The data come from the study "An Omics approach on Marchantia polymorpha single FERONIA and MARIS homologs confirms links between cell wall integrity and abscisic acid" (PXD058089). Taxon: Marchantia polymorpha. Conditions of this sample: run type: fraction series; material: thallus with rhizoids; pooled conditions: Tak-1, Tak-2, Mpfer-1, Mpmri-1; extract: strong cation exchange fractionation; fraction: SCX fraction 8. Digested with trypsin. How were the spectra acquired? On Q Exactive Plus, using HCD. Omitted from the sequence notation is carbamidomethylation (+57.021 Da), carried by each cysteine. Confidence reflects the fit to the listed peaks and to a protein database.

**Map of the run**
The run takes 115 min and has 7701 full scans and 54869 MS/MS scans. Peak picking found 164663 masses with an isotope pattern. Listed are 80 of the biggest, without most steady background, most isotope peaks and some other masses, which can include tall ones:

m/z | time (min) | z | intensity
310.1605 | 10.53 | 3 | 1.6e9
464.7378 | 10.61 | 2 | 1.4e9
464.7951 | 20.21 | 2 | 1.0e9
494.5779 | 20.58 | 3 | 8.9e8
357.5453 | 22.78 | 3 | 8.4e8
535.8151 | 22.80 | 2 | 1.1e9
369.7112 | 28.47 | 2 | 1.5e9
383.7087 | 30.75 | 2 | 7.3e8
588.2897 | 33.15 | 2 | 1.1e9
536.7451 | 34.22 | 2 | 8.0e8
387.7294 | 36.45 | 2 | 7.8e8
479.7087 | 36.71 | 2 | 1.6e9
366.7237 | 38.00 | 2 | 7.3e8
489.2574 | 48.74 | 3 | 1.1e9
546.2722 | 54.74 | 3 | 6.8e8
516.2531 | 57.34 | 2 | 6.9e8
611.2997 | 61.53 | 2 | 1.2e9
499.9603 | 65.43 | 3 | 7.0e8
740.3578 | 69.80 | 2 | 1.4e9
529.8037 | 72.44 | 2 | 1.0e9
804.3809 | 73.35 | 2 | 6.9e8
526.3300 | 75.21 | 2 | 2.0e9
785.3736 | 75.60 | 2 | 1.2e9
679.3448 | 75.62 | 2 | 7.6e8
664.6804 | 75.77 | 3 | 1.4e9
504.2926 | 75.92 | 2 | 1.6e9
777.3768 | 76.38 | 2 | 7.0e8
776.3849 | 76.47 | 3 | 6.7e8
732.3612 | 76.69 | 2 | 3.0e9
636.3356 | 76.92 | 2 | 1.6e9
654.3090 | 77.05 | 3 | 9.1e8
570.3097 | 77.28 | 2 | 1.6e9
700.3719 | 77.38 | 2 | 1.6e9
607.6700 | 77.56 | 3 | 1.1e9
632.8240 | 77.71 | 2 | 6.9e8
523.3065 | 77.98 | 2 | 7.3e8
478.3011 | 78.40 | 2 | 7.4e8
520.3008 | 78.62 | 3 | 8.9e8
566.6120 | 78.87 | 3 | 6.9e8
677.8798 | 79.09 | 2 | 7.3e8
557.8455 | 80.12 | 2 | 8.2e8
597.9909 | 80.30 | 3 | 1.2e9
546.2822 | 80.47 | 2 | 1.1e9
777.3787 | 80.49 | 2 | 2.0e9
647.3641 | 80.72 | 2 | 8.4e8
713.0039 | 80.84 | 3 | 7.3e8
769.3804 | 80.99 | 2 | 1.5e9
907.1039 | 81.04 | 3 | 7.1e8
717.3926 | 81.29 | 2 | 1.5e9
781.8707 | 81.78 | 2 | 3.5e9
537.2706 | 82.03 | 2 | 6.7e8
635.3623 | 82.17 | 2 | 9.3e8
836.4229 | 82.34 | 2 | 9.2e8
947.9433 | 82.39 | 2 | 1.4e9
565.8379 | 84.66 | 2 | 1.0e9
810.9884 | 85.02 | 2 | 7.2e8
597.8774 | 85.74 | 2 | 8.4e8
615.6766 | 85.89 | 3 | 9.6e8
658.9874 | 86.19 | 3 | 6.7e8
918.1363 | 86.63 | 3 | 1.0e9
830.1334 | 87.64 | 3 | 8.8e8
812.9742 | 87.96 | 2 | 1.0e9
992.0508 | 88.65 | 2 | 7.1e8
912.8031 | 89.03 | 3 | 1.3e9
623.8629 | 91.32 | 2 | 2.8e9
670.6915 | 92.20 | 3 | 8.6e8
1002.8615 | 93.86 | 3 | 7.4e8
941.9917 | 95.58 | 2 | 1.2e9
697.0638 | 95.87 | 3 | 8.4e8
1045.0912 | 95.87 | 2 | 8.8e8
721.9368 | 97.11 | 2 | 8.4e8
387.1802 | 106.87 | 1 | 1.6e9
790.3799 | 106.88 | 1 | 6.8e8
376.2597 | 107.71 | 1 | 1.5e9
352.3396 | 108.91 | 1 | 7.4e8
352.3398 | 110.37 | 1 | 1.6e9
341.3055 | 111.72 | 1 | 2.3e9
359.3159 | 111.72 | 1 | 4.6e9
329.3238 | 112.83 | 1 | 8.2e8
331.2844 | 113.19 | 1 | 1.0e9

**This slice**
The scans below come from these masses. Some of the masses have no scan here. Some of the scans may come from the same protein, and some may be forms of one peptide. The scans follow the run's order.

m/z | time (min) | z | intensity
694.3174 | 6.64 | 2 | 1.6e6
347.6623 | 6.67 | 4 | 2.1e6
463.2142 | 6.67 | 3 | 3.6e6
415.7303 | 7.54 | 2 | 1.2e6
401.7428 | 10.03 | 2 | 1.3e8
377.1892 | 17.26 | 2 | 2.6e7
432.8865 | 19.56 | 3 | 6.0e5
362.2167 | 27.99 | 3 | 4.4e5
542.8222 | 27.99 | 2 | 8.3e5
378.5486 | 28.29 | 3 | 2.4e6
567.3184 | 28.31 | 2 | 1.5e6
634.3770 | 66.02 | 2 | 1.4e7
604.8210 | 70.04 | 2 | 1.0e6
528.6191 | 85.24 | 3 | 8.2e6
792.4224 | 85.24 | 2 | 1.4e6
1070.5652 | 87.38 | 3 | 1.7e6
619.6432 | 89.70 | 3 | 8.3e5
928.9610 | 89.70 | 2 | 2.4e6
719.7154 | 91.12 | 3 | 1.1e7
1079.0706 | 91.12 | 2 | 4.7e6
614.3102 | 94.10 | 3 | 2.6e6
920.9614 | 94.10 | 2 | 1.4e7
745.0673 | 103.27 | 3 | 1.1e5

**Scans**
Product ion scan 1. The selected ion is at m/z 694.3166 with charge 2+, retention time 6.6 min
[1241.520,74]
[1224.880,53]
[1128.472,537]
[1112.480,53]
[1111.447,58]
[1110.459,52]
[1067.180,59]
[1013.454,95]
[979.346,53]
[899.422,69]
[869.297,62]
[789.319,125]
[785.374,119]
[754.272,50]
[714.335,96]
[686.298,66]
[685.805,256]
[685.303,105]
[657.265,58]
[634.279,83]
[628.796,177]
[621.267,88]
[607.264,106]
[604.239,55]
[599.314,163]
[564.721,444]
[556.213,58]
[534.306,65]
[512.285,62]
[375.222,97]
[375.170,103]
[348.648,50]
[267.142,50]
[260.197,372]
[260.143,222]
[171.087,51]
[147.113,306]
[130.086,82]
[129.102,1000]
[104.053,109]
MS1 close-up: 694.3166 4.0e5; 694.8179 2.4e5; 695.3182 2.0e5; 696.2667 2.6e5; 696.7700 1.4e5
Fragment annotation: 129.10: y1-H2O; 1128.47: y10; 564.72: b10++; 260.20: y2; 147.11: y1; 685.81: precursor-NH3++; 260.14: b2; 628.80: y11++; 599.31: y5; 789.32: b7; 785.37: y7; 104.05: imm(M); 685.30: precursor-H2O++; 375.17: b3; 375.22: y3; 714.34: y6; 1013.45: y9; 621.27: b11++; 130.09: y1-NH3; 1241.52: b11; 899.42: y8; 512.29: y4; 1111.45: y10-NH3; 556.21: b10-NH3++; 657.27: b6-NH3
Likeliest peptide: MKDNNADSHDIK (99%)

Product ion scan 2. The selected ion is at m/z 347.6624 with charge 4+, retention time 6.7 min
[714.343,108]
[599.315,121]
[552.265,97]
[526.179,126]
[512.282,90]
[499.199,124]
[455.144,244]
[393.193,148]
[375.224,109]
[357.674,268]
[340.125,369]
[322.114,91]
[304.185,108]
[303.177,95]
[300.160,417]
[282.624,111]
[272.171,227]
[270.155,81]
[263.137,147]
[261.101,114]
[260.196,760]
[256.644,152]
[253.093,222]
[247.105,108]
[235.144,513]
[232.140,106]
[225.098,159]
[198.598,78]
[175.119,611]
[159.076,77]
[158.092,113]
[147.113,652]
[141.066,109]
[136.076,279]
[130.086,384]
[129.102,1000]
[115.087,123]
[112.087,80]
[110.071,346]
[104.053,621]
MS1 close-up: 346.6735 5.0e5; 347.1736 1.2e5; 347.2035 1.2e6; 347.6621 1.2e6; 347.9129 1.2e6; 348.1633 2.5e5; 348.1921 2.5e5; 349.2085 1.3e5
The same neutral mass as scan 1, in a different charge state and at about the same time. The peaks in common include that scan's y1, y2, y3, y4, y5 and y6.
Fragment annotation: 129.10: y1-H2O; 260.20: y2; 147.11: y1; 104.05: imm(M); 300.16: y5++; 130.09: y1-NH3; 340.13: internal DSH; 110.07: imm(H); 357.67: y6++; 253.09: internal HD; 225.10: internal SH; 256.64: y4++; 393.19: y7++; 599.32: y5; 375.22: y3; 714.34: y6; 322.11: internal DSH-H2O; 512.28: y4
Likeliest peptide: MKDNNADSHDIK (99%)

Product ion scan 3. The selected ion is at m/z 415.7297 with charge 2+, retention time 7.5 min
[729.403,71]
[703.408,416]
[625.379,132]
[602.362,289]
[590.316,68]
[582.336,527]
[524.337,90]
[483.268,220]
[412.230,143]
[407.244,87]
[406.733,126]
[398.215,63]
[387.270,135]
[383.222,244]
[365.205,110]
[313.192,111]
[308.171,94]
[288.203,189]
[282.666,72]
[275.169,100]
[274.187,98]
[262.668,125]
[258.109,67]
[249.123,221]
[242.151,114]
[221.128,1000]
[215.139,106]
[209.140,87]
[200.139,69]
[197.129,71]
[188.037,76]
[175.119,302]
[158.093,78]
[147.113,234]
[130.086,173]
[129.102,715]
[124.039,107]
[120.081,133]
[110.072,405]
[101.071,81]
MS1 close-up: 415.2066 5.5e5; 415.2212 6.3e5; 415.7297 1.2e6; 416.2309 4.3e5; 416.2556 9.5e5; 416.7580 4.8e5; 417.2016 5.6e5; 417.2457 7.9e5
Fragment annotation: 221.13: a2; 129.10: y1-H2O; 582.34: y6; 110.07: imm(H); 147.11: y1; 249.12: b2; 483.27: y5; 130.09: y1-NH3; 412.23: y4; 120.08: imm(F); 365.21: y7++; 275.17: y3; 308.17: internal VAH; 729.40: y7; 200.14: y2-H2O
Likeliest peptide: TFVAHGAK (99%)

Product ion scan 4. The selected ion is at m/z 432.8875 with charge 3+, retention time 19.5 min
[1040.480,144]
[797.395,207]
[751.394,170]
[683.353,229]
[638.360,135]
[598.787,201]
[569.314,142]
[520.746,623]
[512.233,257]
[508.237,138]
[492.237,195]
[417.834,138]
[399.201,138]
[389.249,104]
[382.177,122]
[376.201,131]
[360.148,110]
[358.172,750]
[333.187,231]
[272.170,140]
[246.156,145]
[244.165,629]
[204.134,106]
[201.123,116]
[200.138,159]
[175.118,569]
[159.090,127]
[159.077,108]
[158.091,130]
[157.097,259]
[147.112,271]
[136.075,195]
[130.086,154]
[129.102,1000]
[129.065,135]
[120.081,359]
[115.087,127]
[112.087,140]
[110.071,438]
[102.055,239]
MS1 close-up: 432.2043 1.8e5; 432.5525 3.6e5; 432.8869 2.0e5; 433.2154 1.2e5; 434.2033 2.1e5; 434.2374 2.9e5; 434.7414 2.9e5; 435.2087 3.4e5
Fragment annotation: none made
Likeliest peptide: no confident match

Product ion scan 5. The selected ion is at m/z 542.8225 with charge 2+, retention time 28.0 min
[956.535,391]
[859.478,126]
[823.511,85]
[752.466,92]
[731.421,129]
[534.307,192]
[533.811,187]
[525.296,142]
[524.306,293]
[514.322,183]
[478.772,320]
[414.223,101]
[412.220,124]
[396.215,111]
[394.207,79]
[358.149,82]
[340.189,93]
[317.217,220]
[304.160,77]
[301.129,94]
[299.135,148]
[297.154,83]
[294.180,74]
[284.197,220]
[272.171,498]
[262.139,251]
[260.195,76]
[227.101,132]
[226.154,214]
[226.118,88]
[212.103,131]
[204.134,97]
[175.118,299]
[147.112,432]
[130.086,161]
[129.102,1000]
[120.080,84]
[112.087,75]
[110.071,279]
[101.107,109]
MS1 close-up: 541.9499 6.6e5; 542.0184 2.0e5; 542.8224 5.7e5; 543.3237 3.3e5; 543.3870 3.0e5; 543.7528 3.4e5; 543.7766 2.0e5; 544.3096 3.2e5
Fragment annotation: 129.10: y1-H2O; 147.11: y1; 956.54: y9; 478.77: y9++; 262.14: y2; 226.15: b2; 534.31: precursor-NH3++; 533.81: precursor-H2O++; 130.09: y1-NH3; 731.42: y7; 859.48: y8; 101.11: a1; 752.47: b7; 297.15: internal PQA
Likeliest peptide: KPQAITLADK (99%)

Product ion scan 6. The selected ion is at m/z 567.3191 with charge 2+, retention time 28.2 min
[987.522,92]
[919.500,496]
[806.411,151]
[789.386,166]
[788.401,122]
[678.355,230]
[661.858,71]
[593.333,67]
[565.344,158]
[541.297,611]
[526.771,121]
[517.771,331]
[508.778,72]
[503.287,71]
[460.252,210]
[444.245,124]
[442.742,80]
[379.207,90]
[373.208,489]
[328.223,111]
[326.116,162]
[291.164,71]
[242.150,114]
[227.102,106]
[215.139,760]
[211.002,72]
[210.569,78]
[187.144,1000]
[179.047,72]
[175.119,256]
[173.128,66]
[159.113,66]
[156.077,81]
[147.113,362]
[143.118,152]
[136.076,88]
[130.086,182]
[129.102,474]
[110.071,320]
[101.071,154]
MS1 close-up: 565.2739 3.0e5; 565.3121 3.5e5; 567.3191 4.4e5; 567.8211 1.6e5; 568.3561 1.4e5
Fragment annotation: 187.14: a2; 215.14: b2; 541.30: y5; 919.50: y8; 373.21: y3; 129.10: y1-H2O; 147.11: y1; 110.07: imm(H); 678.36: y6; 460.25: y8++; 130.09: y1-NH3; 789.39: y7-NH3; 565.34: a5; 101.07: imm(Q); 806.41: y7; 444.25: y4; 788.40: y7-H2O; 242.15: internal LQ; 328.22: b3; 227.10: internal PE; 987.52: b9; 379.21: internal LQH; 593.33: b5
Likeliest peptide: TLLQHPAPEK (99%)

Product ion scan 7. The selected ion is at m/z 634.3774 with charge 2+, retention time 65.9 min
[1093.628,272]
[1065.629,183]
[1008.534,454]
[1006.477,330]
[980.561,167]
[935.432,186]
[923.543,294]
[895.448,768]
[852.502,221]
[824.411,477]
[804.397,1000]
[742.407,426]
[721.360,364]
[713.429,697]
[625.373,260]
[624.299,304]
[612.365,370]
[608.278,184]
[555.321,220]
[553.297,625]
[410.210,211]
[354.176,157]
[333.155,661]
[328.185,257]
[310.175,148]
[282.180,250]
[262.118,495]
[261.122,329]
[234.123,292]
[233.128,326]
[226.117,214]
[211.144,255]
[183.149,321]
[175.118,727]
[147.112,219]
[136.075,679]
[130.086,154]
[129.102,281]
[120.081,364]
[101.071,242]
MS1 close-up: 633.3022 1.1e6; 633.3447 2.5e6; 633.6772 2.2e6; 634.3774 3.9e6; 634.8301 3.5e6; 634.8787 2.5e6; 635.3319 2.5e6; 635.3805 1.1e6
Fragment annotation: 175.12: y1; 713.43: y7; 923.54: y9-NH3; 1093.63: b11; 625.37: precursor-H2O++; 328.19: b3; 852.50: b8; 555.32: b5; 980.56: b10; 310.18: b3-H2O
Likeliest peptide: [Acetyl]-ATIARPVTGALR (90%)
Probable co-eluting peptide: YPLASLGYEQK, charge 2, m/z 634.83; its peaks: 147.11: y1; 261.12: b2; 624.30: y5; 824.41: y7; 895.45: y8; 1008.53: y9

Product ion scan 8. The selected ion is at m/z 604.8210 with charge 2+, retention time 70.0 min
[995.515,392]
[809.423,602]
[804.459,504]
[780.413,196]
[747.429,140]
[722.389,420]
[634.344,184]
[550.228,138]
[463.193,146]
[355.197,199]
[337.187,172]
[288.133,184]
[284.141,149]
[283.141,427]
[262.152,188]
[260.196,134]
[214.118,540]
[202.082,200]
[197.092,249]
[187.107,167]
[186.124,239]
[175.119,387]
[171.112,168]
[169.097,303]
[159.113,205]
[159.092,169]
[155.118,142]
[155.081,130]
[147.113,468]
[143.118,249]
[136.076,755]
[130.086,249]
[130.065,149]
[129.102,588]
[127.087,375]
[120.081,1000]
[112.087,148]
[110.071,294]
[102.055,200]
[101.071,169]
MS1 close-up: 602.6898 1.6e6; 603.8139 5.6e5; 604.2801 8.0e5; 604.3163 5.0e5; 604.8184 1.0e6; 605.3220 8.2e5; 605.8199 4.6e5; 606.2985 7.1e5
Fragment annotation: 136.08: imm(Y); 809.42: y6; 129.10: y1-H2O; 214.12: b2; 147.11: y1; 283.14: b3-H2O; 722.39: y5; 995.52: y8; 130.09: y1-NH3; 197.09: b2-NH3; 186.12: a2; 159.09: imm(W); 550.23: internal SPW[Oxidation]Y; 260.20: y2
Likeliest peptide: VNSVSPW[Oxidation]YIK (65%) / VNSVSP[Oxidation]WYIK (10%)
Same sequence; the site is what is uncertain.

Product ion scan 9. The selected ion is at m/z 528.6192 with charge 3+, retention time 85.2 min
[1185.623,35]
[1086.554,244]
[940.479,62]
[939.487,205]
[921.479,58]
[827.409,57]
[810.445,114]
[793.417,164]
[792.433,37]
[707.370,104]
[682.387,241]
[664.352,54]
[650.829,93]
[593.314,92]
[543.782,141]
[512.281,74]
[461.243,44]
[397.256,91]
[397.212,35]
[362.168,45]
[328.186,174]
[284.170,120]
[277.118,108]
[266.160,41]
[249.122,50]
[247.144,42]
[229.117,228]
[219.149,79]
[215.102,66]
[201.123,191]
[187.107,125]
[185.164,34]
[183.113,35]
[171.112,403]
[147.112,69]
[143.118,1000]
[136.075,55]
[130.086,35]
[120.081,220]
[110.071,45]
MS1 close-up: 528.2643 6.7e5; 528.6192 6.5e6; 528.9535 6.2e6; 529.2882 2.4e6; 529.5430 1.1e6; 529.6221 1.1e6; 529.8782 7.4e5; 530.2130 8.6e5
Fragment annotation: 143.12: a2; 171.11: b2; 1086.55: y9; 682.39: y6; 229.12: internal LD; 120.08: imm(F); 939.49: y8; 201.12: internal LD-CO; 328.19: internal VLD; 793.42: y7-NH3; 543.78: y9++; 187.11: internal DV-CO; 284.17: y2; 810.45: y7; 277.12: internal FE; 707.37: y12++; 650.83: y11++; 593.31: y10++; 397.26: y3; 219.15: internal VF-CO; 512.28: y4; 147.11: y1; 215.10: internal DV; 921.48: y8-H2O; 249.12: internal FE-CO; 110.07: imm(H); 362.17: internal DVF; 461.24: y8-H2O++; 247.14: internal VF; 266.16: y2-H2O; 792.43: y7-H2O; 397.21: y7-NH3++; 130.09: y1-NH3; 1185.62: y10
Likeliest peptide: AVLDVFEQGLDLHK (99%)

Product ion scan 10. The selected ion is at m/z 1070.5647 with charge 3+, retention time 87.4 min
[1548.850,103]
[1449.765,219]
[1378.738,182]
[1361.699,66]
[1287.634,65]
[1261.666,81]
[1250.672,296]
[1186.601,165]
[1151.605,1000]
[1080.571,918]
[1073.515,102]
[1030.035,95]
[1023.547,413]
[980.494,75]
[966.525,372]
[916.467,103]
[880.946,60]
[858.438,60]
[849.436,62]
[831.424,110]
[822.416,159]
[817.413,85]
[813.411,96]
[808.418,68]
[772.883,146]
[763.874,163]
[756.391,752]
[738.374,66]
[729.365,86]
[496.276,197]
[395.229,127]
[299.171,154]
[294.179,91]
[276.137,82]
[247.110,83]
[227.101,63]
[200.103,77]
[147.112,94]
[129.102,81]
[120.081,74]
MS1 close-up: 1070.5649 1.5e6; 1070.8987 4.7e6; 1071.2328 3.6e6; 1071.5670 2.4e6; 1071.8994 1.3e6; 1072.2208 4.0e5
Fragment annotation: 1151.61: y11; 1080.57: y10; 756.39: y6; 1023.55: y9; 966.53: y8; 1250.67: y12; 1449.77: y14; 496.28: y4; 1378.74: y13; 1186.60: b11; 822.42: b16-H2O++; 299.17: internal VAQ; 772.88: b15-H2O++; 395.23: y3; 831.42: b16++; 1548.85: y15; 916.47: b18++; 1073.52: b10; 1030.04: b20++; 147.11: y1; 294.18: y2; 729.37: b6; 247.11: b2; 276.14: internal M[Oxidation]K; 129.10: y1-H2O; 200.10: internal AQ; 980.49: b19++; 120.08: imm(F); 1361.70: y13-NH3; 738.37: b14++; 227.10: internal PE; 880.95: b17++
Likeliest peptide: VM[Oxidation]KPEQSGSIITTSSVVAQVAGGPLPYTTFK (99%)

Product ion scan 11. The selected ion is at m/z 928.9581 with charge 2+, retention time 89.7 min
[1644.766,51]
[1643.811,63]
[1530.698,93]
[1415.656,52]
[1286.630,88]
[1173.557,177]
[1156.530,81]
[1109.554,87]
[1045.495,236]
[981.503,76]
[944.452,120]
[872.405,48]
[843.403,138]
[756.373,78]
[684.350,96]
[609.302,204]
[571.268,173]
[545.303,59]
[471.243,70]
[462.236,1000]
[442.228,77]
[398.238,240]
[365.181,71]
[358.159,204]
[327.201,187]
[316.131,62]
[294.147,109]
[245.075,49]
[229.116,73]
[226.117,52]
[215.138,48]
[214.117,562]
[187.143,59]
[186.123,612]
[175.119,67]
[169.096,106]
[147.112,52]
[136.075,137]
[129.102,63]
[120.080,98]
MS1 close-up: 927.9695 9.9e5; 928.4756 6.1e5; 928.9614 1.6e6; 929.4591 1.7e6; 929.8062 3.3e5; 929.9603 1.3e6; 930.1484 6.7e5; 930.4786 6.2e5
Fragment annotation: 462.24: y4; 186.12: a2; 214.12: b2; 398.24: y4-CH4SO; 1045.50: y9; 609.30: y5; 358.16: internal LDE; 327.20: b3; 1173.56: y10; 571.27: b5; 843.40: y7; 944.45: y8; 294.15: y2; 169.10: internal PA; 120.08: imm(F); 684.35: b6; 1530.70: y13; 1286.63: y11; 1109.55: y10-CH4SO; 1156.53: y10-NH3; 756.37: y6; 442.23: b4; 981.50: y9-CH4SO; 229.12: internal LD; 365.18: y3; 471.24: internal LDEL; 129.10: y1-H2O; 316.13: internal PAM[Oxidation]; 545.30: y5-CH4SO; 147.11: y1; 245.08: internal DE
Likeliest peptide: NVLDELQTTSFFPAM[Oxidation]K (99%)

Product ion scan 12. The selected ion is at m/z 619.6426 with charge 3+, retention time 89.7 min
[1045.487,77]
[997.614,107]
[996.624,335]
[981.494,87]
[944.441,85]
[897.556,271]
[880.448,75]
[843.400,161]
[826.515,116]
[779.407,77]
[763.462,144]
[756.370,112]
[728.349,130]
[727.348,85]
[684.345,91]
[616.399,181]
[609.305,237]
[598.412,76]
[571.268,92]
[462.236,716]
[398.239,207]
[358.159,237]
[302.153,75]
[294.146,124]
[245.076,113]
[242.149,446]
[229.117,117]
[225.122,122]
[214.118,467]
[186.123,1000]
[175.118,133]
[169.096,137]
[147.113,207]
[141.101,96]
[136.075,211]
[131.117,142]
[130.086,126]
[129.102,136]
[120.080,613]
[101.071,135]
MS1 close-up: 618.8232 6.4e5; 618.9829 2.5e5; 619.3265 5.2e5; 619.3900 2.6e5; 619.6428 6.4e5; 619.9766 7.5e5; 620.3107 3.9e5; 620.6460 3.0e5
The same neutral mass as scan 11, in a different charge state and at about the same time. The peaks in common include scan 11's y1, y2, y4, y5, y6, y7, y8 and y9.
Fragment annotation: 186.12: a2; 462.24: y4; 120.08: imm(F); 214.12: b2; 242.15: internal LQ; 609.31: y5; 358.16: internal LDE; 147.11: y1; 398.24: y4-CH4SO; 843.40: y7; 169.10: internal PA; 129.10: y1-H2O; 101.07: imm(Q); 130.09: y1-NH3; 294.15: y2; 229.12: internal LD; 245.08: internal DE; 756.37: y6; 141.10: internal PA-CO; 571.27: b5; 684.35: b6; 981.49: y9-CH4SO; 944.44: y8; 1045.49: y9; 779.41: y7-CH4SO; 880.45: y8-CH4SO
Likeliest peptide: NVLDELQTTSFFPAM[Oxidation]K (99%)

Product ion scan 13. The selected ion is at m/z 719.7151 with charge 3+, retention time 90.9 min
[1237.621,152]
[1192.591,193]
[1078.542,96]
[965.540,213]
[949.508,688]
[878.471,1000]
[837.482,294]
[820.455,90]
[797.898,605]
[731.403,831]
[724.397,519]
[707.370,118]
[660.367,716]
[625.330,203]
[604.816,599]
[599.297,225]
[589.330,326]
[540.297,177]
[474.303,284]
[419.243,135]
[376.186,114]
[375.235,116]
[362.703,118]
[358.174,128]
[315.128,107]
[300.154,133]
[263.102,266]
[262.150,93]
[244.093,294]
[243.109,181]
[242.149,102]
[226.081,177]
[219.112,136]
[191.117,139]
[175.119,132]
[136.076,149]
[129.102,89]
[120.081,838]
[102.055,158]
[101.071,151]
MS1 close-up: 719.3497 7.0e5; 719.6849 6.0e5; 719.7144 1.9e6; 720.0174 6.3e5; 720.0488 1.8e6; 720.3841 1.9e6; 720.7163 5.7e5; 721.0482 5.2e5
Fragment annotation: 878.47: y8; 120.08: imm(F); 731.40: y7; 660.37: y6; 949.51: y9; 724.40: b7; 589.33: y5; 244.09: internal NE; 837.48: b8; 474.30: y4; 965.54: b9; 625.33: b6; 1192.59: y11; 243.11: internal NQ; 226.08: internal NE-H2O; 102.06: imm(E); 101.07: imm(Q); 191.12: internal AF-CO; 219.11: internal AF; 175.12: y1; 707.37: b7-NH3; 375.24: y3; 315.13: internal NEA; 242.15: internal LQ; 1078.54: y10; 262.15: y2; 820.46: b8-NH3
Likeliest peptide: TPLANQVLQNEAFAADVLSR (98%)

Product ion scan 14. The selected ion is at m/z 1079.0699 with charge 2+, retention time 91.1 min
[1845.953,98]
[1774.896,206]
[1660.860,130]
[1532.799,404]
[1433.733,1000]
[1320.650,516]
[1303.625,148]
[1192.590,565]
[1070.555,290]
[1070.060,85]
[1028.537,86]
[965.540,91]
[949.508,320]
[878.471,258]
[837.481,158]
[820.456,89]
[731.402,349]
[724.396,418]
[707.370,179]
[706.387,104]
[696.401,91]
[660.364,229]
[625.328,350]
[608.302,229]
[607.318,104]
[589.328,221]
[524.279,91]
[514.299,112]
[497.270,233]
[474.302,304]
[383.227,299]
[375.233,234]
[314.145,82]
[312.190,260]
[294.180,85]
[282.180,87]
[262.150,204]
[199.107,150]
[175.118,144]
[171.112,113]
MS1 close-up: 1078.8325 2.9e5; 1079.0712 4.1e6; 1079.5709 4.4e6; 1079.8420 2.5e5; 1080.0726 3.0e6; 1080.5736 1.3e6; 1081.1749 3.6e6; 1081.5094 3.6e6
The same neutral mass as scan 13, at another charge and at about the same time. Recurring here: scan 13's y3, y4, y5, y6, y7, y8, y9 and y11.
Fragment annotation: 1433.73: y13; 1192.59: y11; 1320.65: y12; 724.40: b7; 1532.80: y14; 625.33: b6; 731.40: y7; 949.51: y9; 474.30: y4; 383.23: b4; 1070.56: precursor-NH3++; 312.19: b3; 878.47: y8; 375.23: y3; 497.27: b5; 608.30: b6-NH3; 660.36: y6; 589.33: y5; 1774.90: y16; 262.15: y2; 707.37: b7-NH3; 837.48: b8; 199.11: b2; 1303.63: y12-NH3; 175.12: y1; 1660.86: y15; 171.11: a2; 706.39: b7-H2O; 607.32: b6-H2O; 1845.95: y17; 965.54: b9; 524.28: internal PLANQ; 696.40: a7; 820.46: b8-NH3; 282.18: internal PLA; 1028.54: y19++; 294.18: b3-H2O; 1070.06: precursor-H2O++; 314.15: internal ANQ
Likeliest peptide: TPLANQVLQNEAFAADVLSR (99%)

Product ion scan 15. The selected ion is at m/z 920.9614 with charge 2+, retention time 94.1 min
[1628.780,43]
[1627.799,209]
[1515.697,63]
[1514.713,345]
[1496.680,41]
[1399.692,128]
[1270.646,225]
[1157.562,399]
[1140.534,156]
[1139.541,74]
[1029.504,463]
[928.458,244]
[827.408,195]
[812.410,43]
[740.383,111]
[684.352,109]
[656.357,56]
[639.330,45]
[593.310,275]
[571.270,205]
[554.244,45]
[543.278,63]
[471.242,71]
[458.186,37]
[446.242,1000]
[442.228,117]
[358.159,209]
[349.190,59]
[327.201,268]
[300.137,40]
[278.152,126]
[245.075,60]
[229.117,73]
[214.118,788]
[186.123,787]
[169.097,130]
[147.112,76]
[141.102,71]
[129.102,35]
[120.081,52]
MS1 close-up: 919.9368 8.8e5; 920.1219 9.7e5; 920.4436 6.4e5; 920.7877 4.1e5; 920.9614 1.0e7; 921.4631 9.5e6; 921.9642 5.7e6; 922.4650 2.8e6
Relative to scan 11, this peptide measures about 15.99 Da lighter. Shared peaks include scan 11's b2, b3, b4, b5, b6 and y1. Shifted by that mass: scan 11's y2 to 278.15, y3 to 349.19, y4 to 446.24, y5 to 593.31, y6 to 740.38.
Fragment annotation: 446.24: y4; 214.12: b2; 186.12: a2; 1029.50: y9; 1157.56: y10; 1514.71: y13; 593.31: y5; 327.20: b3; 928.46: y8; 1270.65: y11; 358.16: internal LDE; 1627.80: y14; 571.27: b5; 827.41: y7; 1140.53: y10-NH3; 169.10: internal PA; 1399.69: y12; 278.15: y2; 442.23: b4; 740.38: y6; 684.35: b6; 147.11: y1; 229.12: internal LD; 141.10: internal PA-CO; 471.24: internal LDEL; 543.28: a5; 245.08: internal DE; 349.19: y3; 656.36: a6; 120.08: imm(F); 554.24: b5-NH3; 812.41: b7; 300.14: internal PAM; 129.10: y1-H2O
Likeliest peptide: NVLDELQTTSFFPAMK (99%)

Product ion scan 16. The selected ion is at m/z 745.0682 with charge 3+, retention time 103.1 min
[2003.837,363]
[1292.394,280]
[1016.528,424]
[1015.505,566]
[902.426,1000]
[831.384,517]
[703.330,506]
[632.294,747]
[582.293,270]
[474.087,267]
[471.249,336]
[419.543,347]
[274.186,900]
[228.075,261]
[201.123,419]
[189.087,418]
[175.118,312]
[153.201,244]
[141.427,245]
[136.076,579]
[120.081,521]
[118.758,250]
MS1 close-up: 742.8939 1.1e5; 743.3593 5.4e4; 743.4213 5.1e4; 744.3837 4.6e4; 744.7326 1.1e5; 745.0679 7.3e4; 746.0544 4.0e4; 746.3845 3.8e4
Fragment annotation: none made
Likeliest peptide: no reliable match

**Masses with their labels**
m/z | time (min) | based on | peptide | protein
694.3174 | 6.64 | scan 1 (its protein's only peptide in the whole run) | MKDNNADSHDIK | Tubulin-specific chaperone A (A0A176VYZ6) (rests on one peptide)
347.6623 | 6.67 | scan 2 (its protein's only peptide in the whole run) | MKDNNADSHDIK | Tubulin-specific chaperone A (A0A176VYZ6) (rests on one peptide)
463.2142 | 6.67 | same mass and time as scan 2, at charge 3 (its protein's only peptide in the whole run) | MKDNNADSHDIK | Tubulin-specific chaperone A (A0A176VYZ6) (rests on one peptide)
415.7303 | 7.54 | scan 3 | TFVAHGAK | Uncharacterized protein (A0AAF6B4F7)
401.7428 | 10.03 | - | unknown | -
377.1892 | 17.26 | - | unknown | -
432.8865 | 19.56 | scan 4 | unknown | -
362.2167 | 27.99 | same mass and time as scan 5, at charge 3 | KPQAITLADK | tRNA ligase phosphodiesterase domain-containing protein (A0AAF6AM02)
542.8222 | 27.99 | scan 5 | KPQAITLADK | tRNA ligase phosphodiesterase domain-containing protein (A0AAF6AM02)
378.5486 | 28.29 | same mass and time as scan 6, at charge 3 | TLLQHPAPEK | tRNA ligase phosphodiesterase domain-containing protein (A0AAF6AM02)
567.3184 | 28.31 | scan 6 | TLLQHPAPEK | tRNA ligase phosphodiesterase domain-containing protein (A0AAF6AM02)
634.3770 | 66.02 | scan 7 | [Acetyl]-ATIARPVTGALR | Uncharacterized protein (A0AAF6B4F7)
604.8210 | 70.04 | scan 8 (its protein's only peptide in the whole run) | VNSVSPW[Oxidation]YIK (uncertain) | Thioredoxin-like protein 4B (A0A176VY82), if the peptide is right (rests on one peptide)
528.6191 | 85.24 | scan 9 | AVLDVFEQGLDLHK | tRNA ligase phosphodiesterase domain-containing protein (A0AAF6AM02)
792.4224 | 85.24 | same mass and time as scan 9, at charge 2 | AVLDVFEQGLDLHK | tRNA ligase phosphodiesterase domain-containing protein (A0AAF6AM02)
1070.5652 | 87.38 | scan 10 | VM[Oxidation]KPEQSGSIITTSSVVAQVAGGPLPYTTFK | Uncharacterized protein (A0AAF6B4F7)
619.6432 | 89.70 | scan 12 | NVLDELQTTSFFPAM[Oxidation]K | Uncharacterized protein (A0AAF6B4F7)
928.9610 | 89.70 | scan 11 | NVLDELQTTSFFPAM[Oxidation]K | Uncharacterized protein (A0AAF6B4F7)
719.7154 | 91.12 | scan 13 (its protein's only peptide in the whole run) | TPLANQVLQNEAFAADVLSR | Thioredoxin-like protein 4B (A0A176VY82) (rests on one peptide)
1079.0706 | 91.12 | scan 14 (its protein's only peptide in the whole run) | TPLANQVLQNEAFAADVLSR | Thioredoxin-like protein 4B (A0A176VY82) (rests on one peptide)
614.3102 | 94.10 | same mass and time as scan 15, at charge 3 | NVLDELQTTSFFPAMK | Uncharacterized protein (A0AAF6B4F7)
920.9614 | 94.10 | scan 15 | NVLDELQTTSFFPAMK | Uncharacterized protein (A0AAF6B4F7)
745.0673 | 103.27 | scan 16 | unknown | -

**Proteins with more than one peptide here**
- Scans 3, 7, 10, 11, 12 and 15: 4 peptides of Uncharacterized protein (Mp_3g24700, A0AAF6B4F7). These scans cover residues 2-13, 35-42, 138-168 and 208-223 of its 286 residues.
- Scans 5, 6 and 9: 3 peptides of tRNA ligase phosphodiesterase domain-containing protein (Mp_1g05970, A0AAF6AM02). These scans cover residues 360-369, 772-781 and 893-906 of its 1135 residues.